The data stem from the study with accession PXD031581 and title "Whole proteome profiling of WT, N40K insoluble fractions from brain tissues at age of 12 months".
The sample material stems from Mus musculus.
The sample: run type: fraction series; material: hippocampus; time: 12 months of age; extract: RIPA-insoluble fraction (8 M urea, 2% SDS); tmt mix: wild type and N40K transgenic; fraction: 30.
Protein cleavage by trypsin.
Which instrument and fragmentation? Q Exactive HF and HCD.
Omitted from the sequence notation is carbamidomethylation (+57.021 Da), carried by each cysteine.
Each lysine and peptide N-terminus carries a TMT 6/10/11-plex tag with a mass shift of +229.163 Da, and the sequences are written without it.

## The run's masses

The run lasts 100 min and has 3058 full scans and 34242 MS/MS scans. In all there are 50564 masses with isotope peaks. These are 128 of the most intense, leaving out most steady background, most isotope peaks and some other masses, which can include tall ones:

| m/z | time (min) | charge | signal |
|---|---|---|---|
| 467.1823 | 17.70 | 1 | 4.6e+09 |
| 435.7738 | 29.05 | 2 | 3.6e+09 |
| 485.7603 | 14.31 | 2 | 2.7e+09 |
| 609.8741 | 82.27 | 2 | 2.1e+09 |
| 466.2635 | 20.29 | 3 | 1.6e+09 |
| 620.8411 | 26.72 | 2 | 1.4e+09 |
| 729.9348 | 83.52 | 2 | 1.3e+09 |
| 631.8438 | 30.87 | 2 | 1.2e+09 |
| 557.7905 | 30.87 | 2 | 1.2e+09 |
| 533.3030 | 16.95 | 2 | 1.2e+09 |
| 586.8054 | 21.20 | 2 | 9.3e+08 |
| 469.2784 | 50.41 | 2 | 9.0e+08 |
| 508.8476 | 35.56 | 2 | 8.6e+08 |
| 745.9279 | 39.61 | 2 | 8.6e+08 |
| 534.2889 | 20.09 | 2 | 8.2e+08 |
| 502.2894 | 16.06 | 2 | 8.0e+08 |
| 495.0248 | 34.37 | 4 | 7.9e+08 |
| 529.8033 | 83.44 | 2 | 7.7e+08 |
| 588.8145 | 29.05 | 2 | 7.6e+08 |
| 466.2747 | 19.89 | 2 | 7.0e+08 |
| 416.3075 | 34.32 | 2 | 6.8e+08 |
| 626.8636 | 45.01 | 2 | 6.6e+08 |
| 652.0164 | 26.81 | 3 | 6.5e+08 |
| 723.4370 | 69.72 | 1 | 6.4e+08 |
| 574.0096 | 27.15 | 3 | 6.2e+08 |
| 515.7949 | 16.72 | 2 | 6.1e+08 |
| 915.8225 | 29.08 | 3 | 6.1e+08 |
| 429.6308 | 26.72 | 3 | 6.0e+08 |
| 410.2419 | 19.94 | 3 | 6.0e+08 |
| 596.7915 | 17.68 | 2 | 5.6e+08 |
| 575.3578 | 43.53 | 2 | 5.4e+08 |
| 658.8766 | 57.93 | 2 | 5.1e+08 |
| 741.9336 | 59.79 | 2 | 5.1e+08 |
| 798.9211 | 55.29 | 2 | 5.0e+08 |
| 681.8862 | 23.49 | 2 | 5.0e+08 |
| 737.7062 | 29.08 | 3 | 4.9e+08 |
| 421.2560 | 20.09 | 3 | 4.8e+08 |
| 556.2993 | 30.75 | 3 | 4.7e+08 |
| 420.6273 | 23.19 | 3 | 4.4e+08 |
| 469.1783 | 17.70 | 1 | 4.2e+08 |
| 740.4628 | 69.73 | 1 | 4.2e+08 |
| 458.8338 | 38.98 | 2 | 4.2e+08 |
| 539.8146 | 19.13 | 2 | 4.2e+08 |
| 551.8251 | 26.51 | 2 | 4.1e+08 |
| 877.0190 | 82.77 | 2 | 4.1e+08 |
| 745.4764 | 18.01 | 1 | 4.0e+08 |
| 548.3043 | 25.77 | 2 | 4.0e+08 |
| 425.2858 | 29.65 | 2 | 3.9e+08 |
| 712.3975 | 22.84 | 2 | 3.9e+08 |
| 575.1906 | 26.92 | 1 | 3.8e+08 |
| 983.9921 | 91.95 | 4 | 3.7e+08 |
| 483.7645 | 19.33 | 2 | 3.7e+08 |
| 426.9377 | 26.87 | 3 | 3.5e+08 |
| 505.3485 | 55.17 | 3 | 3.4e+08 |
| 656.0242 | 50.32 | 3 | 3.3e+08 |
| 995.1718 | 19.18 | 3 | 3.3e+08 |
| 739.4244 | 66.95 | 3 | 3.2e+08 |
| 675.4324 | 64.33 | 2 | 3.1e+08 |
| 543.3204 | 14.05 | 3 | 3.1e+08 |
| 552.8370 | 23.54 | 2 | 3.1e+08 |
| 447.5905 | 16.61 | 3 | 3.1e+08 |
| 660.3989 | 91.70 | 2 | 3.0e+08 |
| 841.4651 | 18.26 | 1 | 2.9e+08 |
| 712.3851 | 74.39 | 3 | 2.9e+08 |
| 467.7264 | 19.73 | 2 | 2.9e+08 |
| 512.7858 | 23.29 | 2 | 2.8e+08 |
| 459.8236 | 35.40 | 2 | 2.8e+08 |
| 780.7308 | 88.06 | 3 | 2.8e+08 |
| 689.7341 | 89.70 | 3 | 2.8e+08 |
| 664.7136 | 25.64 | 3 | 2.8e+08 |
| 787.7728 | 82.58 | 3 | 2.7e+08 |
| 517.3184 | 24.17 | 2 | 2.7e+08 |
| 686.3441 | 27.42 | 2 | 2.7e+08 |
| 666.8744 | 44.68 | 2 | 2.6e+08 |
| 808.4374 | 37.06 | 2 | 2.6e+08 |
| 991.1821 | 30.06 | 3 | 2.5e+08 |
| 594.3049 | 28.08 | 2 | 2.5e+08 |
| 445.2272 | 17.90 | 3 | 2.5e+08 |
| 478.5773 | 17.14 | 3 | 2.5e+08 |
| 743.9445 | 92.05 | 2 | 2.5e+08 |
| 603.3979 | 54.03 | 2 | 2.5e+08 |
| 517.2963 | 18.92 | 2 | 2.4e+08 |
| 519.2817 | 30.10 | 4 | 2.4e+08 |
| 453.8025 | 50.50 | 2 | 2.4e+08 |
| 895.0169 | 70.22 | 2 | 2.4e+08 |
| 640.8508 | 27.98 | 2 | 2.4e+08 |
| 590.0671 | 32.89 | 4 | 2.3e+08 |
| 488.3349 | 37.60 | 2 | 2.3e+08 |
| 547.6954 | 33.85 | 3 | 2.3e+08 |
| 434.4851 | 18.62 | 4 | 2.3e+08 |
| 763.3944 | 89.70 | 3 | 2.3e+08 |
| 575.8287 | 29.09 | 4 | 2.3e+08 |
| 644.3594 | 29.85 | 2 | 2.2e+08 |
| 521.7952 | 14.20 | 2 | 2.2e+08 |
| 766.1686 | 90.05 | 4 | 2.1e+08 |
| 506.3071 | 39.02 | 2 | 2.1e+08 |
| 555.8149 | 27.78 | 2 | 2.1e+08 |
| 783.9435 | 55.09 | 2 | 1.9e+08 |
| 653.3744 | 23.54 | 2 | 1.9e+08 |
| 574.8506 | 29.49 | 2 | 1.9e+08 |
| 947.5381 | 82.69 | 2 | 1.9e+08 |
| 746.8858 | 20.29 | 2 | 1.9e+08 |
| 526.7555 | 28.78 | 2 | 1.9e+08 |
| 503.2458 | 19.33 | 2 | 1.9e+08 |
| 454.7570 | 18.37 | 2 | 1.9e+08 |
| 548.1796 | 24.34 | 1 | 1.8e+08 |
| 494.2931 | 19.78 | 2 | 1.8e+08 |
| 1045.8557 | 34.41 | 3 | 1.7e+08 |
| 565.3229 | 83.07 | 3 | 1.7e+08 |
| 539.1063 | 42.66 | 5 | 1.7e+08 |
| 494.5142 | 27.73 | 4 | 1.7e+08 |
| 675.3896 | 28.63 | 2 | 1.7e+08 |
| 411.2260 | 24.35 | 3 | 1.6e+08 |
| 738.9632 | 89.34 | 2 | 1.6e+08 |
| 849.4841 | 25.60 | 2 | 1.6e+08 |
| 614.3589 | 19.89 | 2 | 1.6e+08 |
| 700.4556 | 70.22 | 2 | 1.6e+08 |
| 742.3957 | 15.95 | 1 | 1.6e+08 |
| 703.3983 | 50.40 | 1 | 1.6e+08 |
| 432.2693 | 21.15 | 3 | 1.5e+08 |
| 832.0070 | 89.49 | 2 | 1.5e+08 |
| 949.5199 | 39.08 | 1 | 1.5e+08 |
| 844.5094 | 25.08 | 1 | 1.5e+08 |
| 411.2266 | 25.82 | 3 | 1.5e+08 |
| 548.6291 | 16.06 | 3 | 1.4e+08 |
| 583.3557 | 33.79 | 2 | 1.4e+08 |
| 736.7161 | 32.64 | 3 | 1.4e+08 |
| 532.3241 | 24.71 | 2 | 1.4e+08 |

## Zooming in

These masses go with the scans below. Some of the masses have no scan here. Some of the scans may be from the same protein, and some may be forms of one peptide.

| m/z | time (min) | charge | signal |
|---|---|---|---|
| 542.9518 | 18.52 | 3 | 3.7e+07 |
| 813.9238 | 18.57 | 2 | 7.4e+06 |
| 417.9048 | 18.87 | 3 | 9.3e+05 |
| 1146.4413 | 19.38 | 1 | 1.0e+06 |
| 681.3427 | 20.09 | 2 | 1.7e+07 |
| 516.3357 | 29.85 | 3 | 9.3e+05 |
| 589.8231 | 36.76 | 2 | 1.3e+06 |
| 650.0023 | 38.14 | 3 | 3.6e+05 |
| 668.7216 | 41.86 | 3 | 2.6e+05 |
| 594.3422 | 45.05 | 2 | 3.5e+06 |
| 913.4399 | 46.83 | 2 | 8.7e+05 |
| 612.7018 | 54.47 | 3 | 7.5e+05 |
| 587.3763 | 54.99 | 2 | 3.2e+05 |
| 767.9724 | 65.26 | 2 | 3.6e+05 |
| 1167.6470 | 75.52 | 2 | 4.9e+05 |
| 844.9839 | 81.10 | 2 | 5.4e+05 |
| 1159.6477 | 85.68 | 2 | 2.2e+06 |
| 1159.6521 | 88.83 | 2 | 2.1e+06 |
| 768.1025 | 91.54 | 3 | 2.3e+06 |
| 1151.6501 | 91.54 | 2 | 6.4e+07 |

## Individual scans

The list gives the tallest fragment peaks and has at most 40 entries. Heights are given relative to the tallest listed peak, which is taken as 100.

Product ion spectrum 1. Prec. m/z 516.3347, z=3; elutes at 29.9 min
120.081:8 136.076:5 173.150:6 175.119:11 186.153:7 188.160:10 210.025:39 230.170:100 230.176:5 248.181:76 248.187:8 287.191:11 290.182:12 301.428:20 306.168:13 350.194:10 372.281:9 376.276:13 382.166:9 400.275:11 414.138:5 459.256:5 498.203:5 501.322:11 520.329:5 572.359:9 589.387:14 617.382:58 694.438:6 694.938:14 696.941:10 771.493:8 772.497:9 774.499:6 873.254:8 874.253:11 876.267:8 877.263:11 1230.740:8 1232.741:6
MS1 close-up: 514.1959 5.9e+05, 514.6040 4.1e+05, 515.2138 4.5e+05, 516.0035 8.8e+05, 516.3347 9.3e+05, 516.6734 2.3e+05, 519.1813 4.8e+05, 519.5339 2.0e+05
Labelled peaks: y1 +K (376.276) | y3 +GS (520.329) | y4 +P (617.382) | b1 +G (287.191) | b2 +L (400.275) | b3 +T (501.322) | b4 +A (572.359) | a2 (372.281) | tag ion (230.170)
Peptide: GLTAKPGSK picked at isotope +1 (99%)

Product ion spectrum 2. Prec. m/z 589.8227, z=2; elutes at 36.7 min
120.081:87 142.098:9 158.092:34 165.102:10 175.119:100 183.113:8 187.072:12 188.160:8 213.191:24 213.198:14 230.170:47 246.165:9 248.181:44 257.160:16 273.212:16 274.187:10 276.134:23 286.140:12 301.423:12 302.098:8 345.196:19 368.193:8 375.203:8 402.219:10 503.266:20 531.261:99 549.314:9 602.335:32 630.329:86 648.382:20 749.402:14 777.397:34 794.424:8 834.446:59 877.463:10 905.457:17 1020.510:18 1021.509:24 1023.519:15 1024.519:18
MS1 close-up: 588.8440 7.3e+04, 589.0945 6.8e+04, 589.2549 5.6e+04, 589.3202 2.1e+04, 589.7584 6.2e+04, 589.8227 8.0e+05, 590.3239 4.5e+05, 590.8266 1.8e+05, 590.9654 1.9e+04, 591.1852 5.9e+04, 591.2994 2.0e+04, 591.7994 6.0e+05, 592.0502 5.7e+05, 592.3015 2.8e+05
Labelled peaks: y1 +R (175.119) | y2 +V (274.187) | y4 +FQ (549.314) | y5 +V (648.382) | y7 +GE (834.446) | b1 +D (345.196) | b2 +G (402.219) | b3 +E (531.261) | b4 +V (630.329) | b5 +F (777.397) | b6 +Q (905.457) | y1-NH3 (158.092) | y2-NH3 (257.160) | a3 (503.266) | a4 (602.335) | a5 (749.402) | a6 (877.463) | GE internal (187.072) | FQ internal (276.134) | GEV internal (286.140) | VFQ internal (375.203) | immonium F (120.081) | tag ion (230.170)
Peptide: DGEVFQVR (99%)

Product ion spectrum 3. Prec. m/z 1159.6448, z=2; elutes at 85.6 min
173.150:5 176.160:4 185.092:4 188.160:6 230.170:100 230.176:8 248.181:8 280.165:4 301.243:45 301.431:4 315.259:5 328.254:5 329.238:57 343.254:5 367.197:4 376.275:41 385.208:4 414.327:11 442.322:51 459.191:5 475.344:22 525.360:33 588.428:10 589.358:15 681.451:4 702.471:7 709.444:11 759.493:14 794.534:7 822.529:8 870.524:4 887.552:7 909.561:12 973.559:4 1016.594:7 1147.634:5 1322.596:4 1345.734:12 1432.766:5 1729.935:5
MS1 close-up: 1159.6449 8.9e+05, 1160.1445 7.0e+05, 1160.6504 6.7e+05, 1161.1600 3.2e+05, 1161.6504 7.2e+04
Labelled peaks: y1 +K (376.275) | y2 +V (475.344) | y3 +I (588.428) | y4 +N (702.471) | y5 +G (759.493) | y6 +Q (887.552) | y7 +E (1016.594) | y8 +M (1147.634) | y10 +PT (1345.734) | y11 +S (1432.766) | y14 +PSL (1729.935) | b1 +V (329.238) | b2 +L (442.322) | b3 +M[Oxidation] (589.358) | b7 (973.559) | y6-NH3 (870.524) | b3-CH4SO (525.360) | b5-CH4SO (709.444) | b6-CH4SO (822.529) | b7-CH4SO (909.561) | a1 (301.243) | a2 (414.327) | PS internal (185.092) | PSLS internal (385.208) | PTME internal (459.191) | tag ion (230.170)
Peptide: VLM[Oxidation]PSLSPTMEQGNIVK (99%)

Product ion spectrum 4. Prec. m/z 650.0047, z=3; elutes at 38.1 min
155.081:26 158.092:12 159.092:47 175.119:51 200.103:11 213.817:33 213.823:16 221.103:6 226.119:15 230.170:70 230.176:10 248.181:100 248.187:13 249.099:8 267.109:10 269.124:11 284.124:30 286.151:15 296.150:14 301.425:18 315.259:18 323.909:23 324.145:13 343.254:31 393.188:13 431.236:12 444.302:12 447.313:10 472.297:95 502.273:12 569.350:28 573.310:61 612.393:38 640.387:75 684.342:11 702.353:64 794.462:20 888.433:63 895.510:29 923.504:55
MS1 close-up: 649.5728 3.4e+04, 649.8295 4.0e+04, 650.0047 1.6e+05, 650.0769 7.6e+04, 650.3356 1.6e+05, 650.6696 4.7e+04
Labelled peaks: y1 +R (175.119) | y4 +GAQ (431.236) | y5 +A (502.273) | y6 +A (573.310) | y7 +E (702.353) | y8 +W (888.433) | b1 +L (343.254) | b2 +E (472.297) | b3 +P (569.350) | b4 +A (640.387) | b6 +PG (794.462) | b7 +E (923.504) | y1-NH3 (158.092) | y2-NH3 (286.151) | y7-H2O (684.342) | a1 (315.259) | a2 (444.302) | a4 (612.393) | a7 (895.510) | PG internal (155.081) | AQ internal (200.103) | APG internal (226.119) | EH-H2O internal (249.099) | EH internal (267.109) | PGE internal (284.124) | HW-CO internal (296.150) | HW internal (324.145) | immonium W (159.092) | tag ion (230.170)
Peptide: LEPAPGEHWEAAGAQR (99%)

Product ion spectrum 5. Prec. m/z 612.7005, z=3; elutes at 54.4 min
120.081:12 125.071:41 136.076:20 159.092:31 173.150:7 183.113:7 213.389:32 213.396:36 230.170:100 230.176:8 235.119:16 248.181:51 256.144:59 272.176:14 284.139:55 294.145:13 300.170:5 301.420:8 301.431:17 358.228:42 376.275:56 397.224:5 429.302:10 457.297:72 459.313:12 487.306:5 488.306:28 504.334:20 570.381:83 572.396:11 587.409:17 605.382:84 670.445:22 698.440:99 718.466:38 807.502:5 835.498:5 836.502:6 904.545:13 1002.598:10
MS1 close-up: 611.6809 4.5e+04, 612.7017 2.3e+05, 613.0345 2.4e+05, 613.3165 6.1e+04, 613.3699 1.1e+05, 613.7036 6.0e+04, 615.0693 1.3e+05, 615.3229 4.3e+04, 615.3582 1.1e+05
Labelled peaks: y1 +K (376.275) | y2 +Q (504.334) | y3 +T (605.382) | y4 +I (718.466) | y5 +W (904.545) | b1 +Q (358.228) | b2 +V (457.297) | b3 +L (570.381) | b4 +Q (698.440) | b5 +H (835.498) | y2-NH3 (487.306) | a2 (429.302) | a4 (670.445) | a5 (807.502) | HP internal (235.119) | PW-CO internal (256.144) | WI-CO internal (272.176) | PW internal (284.139) | WI internal (300.170) | PWI internal (397.224) | immonium W (159.092) | tag ion (230.170)
Peptide: QVLQHPWITQK (99%)

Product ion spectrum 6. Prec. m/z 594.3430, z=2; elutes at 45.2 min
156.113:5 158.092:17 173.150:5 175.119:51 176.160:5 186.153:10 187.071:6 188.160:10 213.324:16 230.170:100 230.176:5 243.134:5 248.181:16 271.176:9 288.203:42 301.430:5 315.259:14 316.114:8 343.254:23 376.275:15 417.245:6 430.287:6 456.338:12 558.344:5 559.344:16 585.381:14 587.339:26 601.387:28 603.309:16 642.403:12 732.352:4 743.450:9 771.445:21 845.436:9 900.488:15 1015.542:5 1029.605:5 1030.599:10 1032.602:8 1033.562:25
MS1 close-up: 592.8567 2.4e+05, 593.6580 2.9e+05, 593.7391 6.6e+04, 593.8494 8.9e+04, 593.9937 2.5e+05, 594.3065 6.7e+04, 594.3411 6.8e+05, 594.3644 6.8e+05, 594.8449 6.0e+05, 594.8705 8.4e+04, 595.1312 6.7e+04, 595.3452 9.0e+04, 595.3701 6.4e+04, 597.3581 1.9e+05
Labelled peaks: y1 +R (175.119) | y2 +I (288.203) | y3 +E (417.245) | y5 +GE (603.309) | y6 +E (732.352) | y7 +L (845.436) | b1 +L (343.254) | b2 +L (456.338) | b3 +E (585.381) | b4 +G (642.403) | b5 +E (771.445) | b6 +E (900.488) | y1-NH3 (158.092) | y2-NH3 (271.176) | a1 (315.259) | a5 (743.450) | EG internal (187.071) | LE internal (243.134) | EGE internal (316.114) | tag ion (230.170)
Peptide: LLEGEEIR (90%)

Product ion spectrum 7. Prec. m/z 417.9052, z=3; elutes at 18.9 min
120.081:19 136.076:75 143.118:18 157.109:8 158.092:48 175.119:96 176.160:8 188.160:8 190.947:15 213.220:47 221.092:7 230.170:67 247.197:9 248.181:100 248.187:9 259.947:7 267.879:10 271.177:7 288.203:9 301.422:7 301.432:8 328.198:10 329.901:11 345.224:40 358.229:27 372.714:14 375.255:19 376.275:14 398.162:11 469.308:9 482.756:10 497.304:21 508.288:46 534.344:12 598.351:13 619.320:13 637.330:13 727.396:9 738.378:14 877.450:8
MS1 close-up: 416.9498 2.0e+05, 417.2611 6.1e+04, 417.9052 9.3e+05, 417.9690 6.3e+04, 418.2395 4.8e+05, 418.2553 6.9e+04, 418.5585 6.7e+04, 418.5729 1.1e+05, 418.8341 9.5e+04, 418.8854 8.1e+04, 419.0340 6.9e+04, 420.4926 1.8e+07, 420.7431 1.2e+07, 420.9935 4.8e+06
Labelled peaks: y1 +R (175.119) | y2 +L (288.203) | y3 +G (345.224) | y4 +Y (508.288) | y5 +E (637.330) | y6 +T (738.378) | b1 +Q (358.229) | b4++ +RTE (372.714) | b6++ +YG (482.756) | y1-H2O (157.109) | y1-NH3 (158.092) | y2-NH3 (271.177) | y3-NH3 (328.198) | y5-H2O (619.320) | y7-NH3 (877.450) | b2-NH3 (497.304) | b3-NH3 (598.351) | b4-NH3 (727.396) | YG internal (221.092) | immonium Y (136.076) | tag ion (230.170)
Peptide: QRTEYGLR (99%)

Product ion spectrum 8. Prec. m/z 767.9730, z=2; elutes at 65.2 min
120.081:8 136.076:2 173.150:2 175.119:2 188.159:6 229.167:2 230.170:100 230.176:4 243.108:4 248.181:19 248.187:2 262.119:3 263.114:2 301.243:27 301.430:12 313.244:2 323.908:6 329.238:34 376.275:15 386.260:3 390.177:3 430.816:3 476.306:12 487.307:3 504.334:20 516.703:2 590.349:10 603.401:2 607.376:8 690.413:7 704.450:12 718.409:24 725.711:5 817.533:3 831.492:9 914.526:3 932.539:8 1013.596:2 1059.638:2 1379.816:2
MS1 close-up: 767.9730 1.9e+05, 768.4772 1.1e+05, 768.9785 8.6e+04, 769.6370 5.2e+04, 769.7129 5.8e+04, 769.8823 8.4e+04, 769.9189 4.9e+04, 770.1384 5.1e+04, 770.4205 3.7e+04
Labelled peaks: y1 +K (376.275) | y2 +Q (504.334) | y3 +V (603.401) | y4 +T (704.450) | y5 +I (817.533) | y7 +NQ (1059.638) | b1 +V (329.238) | b2 +F (476.306) | b3 +N (590.349) | b4 +Q (718.409) | b5 +I (831.492) | b6 +T (932.539) | y2-NH3 (487.307) | b6-H2O (914.526) | b7-H2O (1013.596) | a1 (301.243) | a4 (690.413) | NQ internal (243.108) | FN internal (262.119) | FNQ internal (390.177) | immonium F (120.081) | tag ion (230.170)
Peptide: VFNQITVQK (99%)

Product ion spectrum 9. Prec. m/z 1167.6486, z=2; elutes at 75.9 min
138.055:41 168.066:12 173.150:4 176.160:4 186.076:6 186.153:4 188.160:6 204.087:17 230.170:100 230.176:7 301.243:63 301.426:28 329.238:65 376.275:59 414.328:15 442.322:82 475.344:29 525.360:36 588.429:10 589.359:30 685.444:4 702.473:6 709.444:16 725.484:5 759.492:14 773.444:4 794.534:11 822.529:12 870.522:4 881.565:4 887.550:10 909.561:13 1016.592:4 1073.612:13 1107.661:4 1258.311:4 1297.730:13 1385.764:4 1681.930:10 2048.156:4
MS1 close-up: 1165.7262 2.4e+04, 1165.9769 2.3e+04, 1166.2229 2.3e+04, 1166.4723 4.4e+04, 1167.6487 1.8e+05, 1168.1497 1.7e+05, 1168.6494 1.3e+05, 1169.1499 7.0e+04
Relative to scan 3, the neutral mass is about 16.01 Da heavier. Shared peaks include scan 3's b3, y1, y2, y3, y4, y5, y6 and y7.
Labelled peaks: y1 +K (376.275) | y2 +V (475.344) | y3 +I (588.429) | y4 +N (702.473) | y5 +G (759.492) | y6 +Q (887.550) | y7 +E (1016.592) | b1 +V (329.238) | b2 +L (442.322) | b3 +M[Oxidation] (589.359) | b5 +PS (773.444) | y4-NH3 (685.444) | y6-NH3 (870.522) | y10-CH4SO (1297.730) | y14-CH4SO (1681.930) | b3-CH4SO (525.360) | b5-CH4SO (709.444) | b6-CH4SO (822.529) | b7-CH4SO (909.561) | b9-CH4SO (1107.661) | a1 (301.243) | a2 (414.328) | tag ion (230.170)
Peptide: VLM[Oxidation]PSLSPTM[Oxidation]EQGNIVK (99%)

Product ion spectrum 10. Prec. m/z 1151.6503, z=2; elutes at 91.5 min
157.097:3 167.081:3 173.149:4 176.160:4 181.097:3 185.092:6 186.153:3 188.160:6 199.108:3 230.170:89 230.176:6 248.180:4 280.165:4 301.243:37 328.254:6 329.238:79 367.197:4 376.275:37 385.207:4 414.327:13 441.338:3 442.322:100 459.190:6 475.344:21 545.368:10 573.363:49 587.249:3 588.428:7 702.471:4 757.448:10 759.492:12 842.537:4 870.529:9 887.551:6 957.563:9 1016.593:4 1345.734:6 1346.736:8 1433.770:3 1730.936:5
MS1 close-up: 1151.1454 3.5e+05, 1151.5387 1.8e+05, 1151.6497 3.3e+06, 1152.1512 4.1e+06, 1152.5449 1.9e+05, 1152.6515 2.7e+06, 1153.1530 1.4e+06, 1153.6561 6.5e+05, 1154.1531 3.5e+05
Against scan 3, this peptide measures about 15.99 Da lighter. Shared peaks include that scan's y1, y2, y3, y4, y5, y6, y7 and y10. Moved by the same mass: scan 3's b3 to 573.363, b7 to 957.563.
Labelled peaks: y1 +K (376.275) | y2 +V (475.344) | y3 +I (588.428) | y4 +N (702.471) | y5 +G (759.492) | y6 +Q (887.551) | y7 +E (1016.593) | y10 +PTM (1345.734) | b1 +V (329.238) | b2 +L (442.322) | b3 +M (573.363) | b5 +PS (757.448) | b6 +L (870.529) | b7 +S (957.563) | a1 (301.243) | a2 (414.327) | a3 (545.368) | a6 (842.537) | PS-CO internal (157.097) | PS-H2O internal (167.081) | PT-H2O internal (181.097) | PS internal (185.092) | PT internal (199.108) | PSLS internal (385.207) | PTME internal (459.190) | PTMEQ internal (587.249) | tag ion (230.170) | y10 isotope (1346.736)
Peptide: VLMPSLSPTMEQGNIVK (99%)

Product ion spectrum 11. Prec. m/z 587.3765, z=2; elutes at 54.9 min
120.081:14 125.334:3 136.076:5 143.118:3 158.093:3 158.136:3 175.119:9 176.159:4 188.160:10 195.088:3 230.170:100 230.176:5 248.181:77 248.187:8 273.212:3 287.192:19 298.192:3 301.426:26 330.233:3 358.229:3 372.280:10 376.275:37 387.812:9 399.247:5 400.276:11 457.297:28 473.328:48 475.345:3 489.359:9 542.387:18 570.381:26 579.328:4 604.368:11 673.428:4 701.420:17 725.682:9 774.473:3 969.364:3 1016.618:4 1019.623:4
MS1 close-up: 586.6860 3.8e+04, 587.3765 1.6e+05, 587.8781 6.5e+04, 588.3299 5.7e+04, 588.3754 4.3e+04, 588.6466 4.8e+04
Labelled peaks: y1 +K (376.275) | y2 +P (473.328) | y3 +M (604.368) | y5 +GI (774.473) | b1 +G (287.192) | b2 +I (400.276) | b3 +G (457.297) | b4 +I (570.381) | b5 +M (701.420) | a2 (372.280) | a4 (542.387) | a5 (673.428) | tag ion (230.170)
Peptide: GIGIMPK (99%)

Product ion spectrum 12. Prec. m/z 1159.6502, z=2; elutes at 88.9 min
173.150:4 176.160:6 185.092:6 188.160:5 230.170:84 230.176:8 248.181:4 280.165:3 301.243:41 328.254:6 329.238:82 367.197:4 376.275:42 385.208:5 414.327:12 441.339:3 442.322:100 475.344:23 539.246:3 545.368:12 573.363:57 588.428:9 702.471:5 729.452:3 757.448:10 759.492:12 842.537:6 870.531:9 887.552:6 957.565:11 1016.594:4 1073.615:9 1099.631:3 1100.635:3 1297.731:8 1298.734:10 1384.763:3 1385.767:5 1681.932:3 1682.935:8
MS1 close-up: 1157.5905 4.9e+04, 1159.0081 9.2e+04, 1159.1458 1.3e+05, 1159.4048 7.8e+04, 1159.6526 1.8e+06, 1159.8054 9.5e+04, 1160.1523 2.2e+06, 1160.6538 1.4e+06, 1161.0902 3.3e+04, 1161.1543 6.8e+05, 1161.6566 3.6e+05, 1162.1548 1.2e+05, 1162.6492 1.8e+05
The same precursor as scan 3, but 3 min later. A modification may sit on another residue here, which would move the fragments between the two sites. The peaks in common include scan 3's b2, y1, y2, y3, y4, y5, y6 and y7.
Labelled peaks: y1 +K (376.275) | y2 +V (475.344) | y3 +I (588.428) | y4 +N (702.471) | y5 +G (759.492) | y6 +Q (887.552) | y7 +E (1016.594) | b1 +V (329.238) | b2 +L (442.322) | b3 +M (573.363) | b5 +PS (757.448) | b6 +L (870.531) | b7 +S (957.565) | y8-CH4SO (1099.631) | y10-CH4SO (1297.731) | y11-CH4SO (1384.763) | y14-CH4SO (1681.932) | a1 (301.243) | a2 (414.327) | a3 (545.368) | a5 (729.452) | a6 (842.537) | PS internal (185.092) | PSLS internal (385.208) | tag ion (230.170) | y8-CH4SO isotope (1100.635) | y10-CH4SO isotope (1298.734) | y11-CH4SO isotope (1385.767)
Peptide: VLMPSLSPTM[Oxidation]EQGNIVK (99%)

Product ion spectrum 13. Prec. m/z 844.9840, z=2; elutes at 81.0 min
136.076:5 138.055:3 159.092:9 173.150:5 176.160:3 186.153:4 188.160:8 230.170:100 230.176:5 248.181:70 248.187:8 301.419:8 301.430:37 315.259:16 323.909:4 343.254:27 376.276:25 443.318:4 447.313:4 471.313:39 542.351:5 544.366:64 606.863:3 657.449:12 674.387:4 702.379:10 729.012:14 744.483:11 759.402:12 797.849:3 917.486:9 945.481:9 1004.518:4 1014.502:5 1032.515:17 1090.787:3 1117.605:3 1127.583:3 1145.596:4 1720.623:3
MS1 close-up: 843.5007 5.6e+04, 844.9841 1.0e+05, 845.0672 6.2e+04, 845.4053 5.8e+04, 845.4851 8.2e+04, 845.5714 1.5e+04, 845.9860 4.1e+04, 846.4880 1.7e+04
Labelled peaks: y1 +K (376.276) | y2 +A (447.313) | y3 +P (544.366) | y4 +L (657.449) | y5 +S (744.483) | b1 +L (343.254) | b2 +Q (471.313) | b3 +A (542.351) | b4 +C (702.379) | b5 +G (759.402) | b6 +W (945.481) | b7 +S (1032.515) | b8 +L (1145.596) | b7-H2O (1014.502) | b8-H2O (1127.583) | a1 (315.259) | a2 (443.318) | a4 (674.387) | a6 (917.486) | a7 (1004.518) | a8 (1117.605) | immonium W (159.092) | tag ion (230.170)
Peptide: LQACGWSLPAK (99%)

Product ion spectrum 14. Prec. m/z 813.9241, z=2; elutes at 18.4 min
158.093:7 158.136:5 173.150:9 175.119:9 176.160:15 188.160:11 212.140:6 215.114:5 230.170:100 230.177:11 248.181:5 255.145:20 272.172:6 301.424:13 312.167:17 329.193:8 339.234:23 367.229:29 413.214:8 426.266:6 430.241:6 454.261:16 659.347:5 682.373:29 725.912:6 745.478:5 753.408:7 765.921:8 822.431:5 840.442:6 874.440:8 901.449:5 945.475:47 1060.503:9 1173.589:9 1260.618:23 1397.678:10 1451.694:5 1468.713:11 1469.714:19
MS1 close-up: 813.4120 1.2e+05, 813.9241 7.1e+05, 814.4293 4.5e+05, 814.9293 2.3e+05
Labelled peaks: y1 +R (175.119) | y2 +P (272.172) | y3 +G (329.193) | y4 +T (430.241) | y7 +GTA (659.347) | y9 +SQ (874.440) | y10 +A (945.475) | y11 +D (1060.503) | y12 +L (1173.589) | y13 +S (1260.618) | b1 +H (367.229) | b2 +S (454.261) | b4 +LD (682.373) | b5 +A (753.408) | b6 +S (840.442) | y1-NH3 (158.093) | y2-NH3 (255.145) | y3-NH3 (312.167) | y4-NH3 (413.214) | b6-H2O (822.431) | a1 (339.234) | a2 (426.266) | tag ion (230.170)
Peptide: HSLDASQGTATGPR (99%)

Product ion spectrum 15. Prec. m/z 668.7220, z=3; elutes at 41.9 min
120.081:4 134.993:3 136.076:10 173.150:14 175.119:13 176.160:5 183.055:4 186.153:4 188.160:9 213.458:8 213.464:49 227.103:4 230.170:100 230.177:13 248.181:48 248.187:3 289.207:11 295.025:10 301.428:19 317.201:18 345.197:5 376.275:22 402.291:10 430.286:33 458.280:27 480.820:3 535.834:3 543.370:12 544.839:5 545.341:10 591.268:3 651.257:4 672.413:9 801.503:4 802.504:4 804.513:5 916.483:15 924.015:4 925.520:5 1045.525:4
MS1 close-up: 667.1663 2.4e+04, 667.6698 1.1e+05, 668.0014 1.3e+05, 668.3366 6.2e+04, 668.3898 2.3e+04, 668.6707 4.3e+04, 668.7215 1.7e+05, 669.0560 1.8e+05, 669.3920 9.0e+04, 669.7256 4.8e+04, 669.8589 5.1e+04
Labelled peaks: y1 +K (376.275) | y5++ (544.839) | b1 +S (317.201) | b2 +L (430.286) | b3 +I (543.370) | b4 +E (672.413) | b6 +ED (916.483) | b7 +E (1045.525) | y5-H2O++ (535.834) | a1 (289.207) | a2 (402.291) | tag ion (230.170)
Peptide: SLIEEDEPEKK (99%)

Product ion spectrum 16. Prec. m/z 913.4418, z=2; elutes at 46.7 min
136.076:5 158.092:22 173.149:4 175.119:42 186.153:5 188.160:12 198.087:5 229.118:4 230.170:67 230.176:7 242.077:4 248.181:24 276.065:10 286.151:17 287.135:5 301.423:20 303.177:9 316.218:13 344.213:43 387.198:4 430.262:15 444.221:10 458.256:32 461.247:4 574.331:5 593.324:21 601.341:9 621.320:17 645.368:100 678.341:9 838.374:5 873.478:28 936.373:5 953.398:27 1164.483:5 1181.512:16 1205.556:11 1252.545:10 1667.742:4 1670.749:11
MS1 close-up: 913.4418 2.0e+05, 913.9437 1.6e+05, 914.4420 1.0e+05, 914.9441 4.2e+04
Labelled peaks: y1 +R (175.119) | y3 +GA (303.177) | y5 +GT (461.247) | y6 +L (574.331) | y7 +A (645.368) | y9 +LD (873.478) | y12 +GCD (1205.556) | b1 +N (344.213) | b2 +N (458.256) | b3 +Y (621.320) | b4 +G (678.341) | b5 +C (838.374) | b6 +D (953.398) | b8 +LD (1181.512) | b9 +A (1252.545) | y1-NH3 (158.092) | y3-NH3 (286.151) | y4-NH3 (387.198) | y5-NH3 (444.221) | b6-NH3 (936.373) | b8-NH3 (1164.483) | a1 (316.218) | a2 (430.262) | a3 (593.324) | DL internal (229.118) | CD internal (276.065) | GTGA internal (287.135) | immonium Y (136.076) | tag ion (230.170)
Peptide: NNYGCDLDALGTGAR (99%)

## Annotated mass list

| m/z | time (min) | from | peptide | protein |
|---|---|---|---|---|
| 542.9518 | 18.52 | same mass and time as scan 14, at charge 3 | HSLDASQGTATGPR | Pdhx |
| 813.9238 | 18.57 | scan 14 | HSLDASQGTATGPR | Pdhx |
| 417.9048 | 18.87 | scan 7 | QRTEYGLR | Eps8 |
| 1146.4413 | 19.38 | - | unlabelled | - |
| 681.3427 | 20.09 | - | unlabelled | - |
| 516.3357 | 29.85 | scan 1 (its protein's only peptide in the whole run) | GLTAKPGSK picked at isotope +1 | Rims4 (rests on one peptide) |
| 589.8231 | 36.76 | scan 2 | DGEVFQVR | Neurl4 |
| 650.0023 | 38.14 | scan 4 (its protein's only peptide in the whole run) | LEPAPGEHWEAAGAQR | Dynlt4 (rests on one peptide) |
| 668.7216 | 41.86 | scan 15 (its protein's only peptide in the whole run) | SLIEEDEPEKK | Cebpz (rests on one peptide) |
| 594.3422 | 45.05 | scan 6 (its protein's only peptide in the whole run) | LLEGEEIR | Krt1 (or a close relative), a contaminant (rests on one peptide) |
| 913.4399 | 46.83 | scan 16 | NNYGCDLDALGTGAR | Neurl4 |
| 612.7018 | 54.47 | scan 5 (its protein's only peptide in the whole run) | QVLQHPWITQK | Rps6ka1 (rests on one peptide) |
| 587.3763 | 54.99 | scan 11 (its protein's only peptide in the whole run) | GIGIMPK | Coro2a (rests on one peptide) |
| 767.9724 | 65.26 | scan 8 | VFNQITVQK | Eps8 |
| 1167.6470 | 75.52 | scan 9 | VLM[Oxidation]PSLSPTM[Oxidation]EQGNIVK | Pdhx |
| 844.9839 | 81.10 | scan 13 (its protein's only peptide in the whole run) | LQACGWSLPAK | Mapk8ip3 (rests on one peptide) |
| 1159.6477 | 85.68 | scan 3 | VLM[Oxidation]PSLSPTMEQGNIVK | Pdhx |
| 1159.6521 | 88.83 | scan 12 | VLMPSLSPTM[Oxidation]EQGNIVK | Pdhx |
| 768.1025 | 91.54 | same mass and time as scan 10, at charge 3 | VLMPSLSPTMEQGNIVK | Pdhx |
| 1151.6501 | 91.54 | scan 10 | VLMPSLSPTMEQGNIVK | Pdhx |

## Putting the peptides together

- Scans 2 and 16: 2 peptides of Neuralized-like protein 4 (Neurl4, Q5NCX5). These scans cover residues 564-571 and 821-835 of its 1563 residues.
- Scans 3, 9, 10, 12 and 14: 2 peptides of Pyruvate dehydrogenase protein X component, mitochondrial (Pdhx, Q8BKZ9). These scans cover residues 59-75 and 195-208 of its 501 residues.
- Scans 7 and 8: 2 peptides of Epidermal growth factor receptor kinase substrate 8 (Eps8, Q08509). These scans cover residues 608-615 and 772-780 of its 821 residues.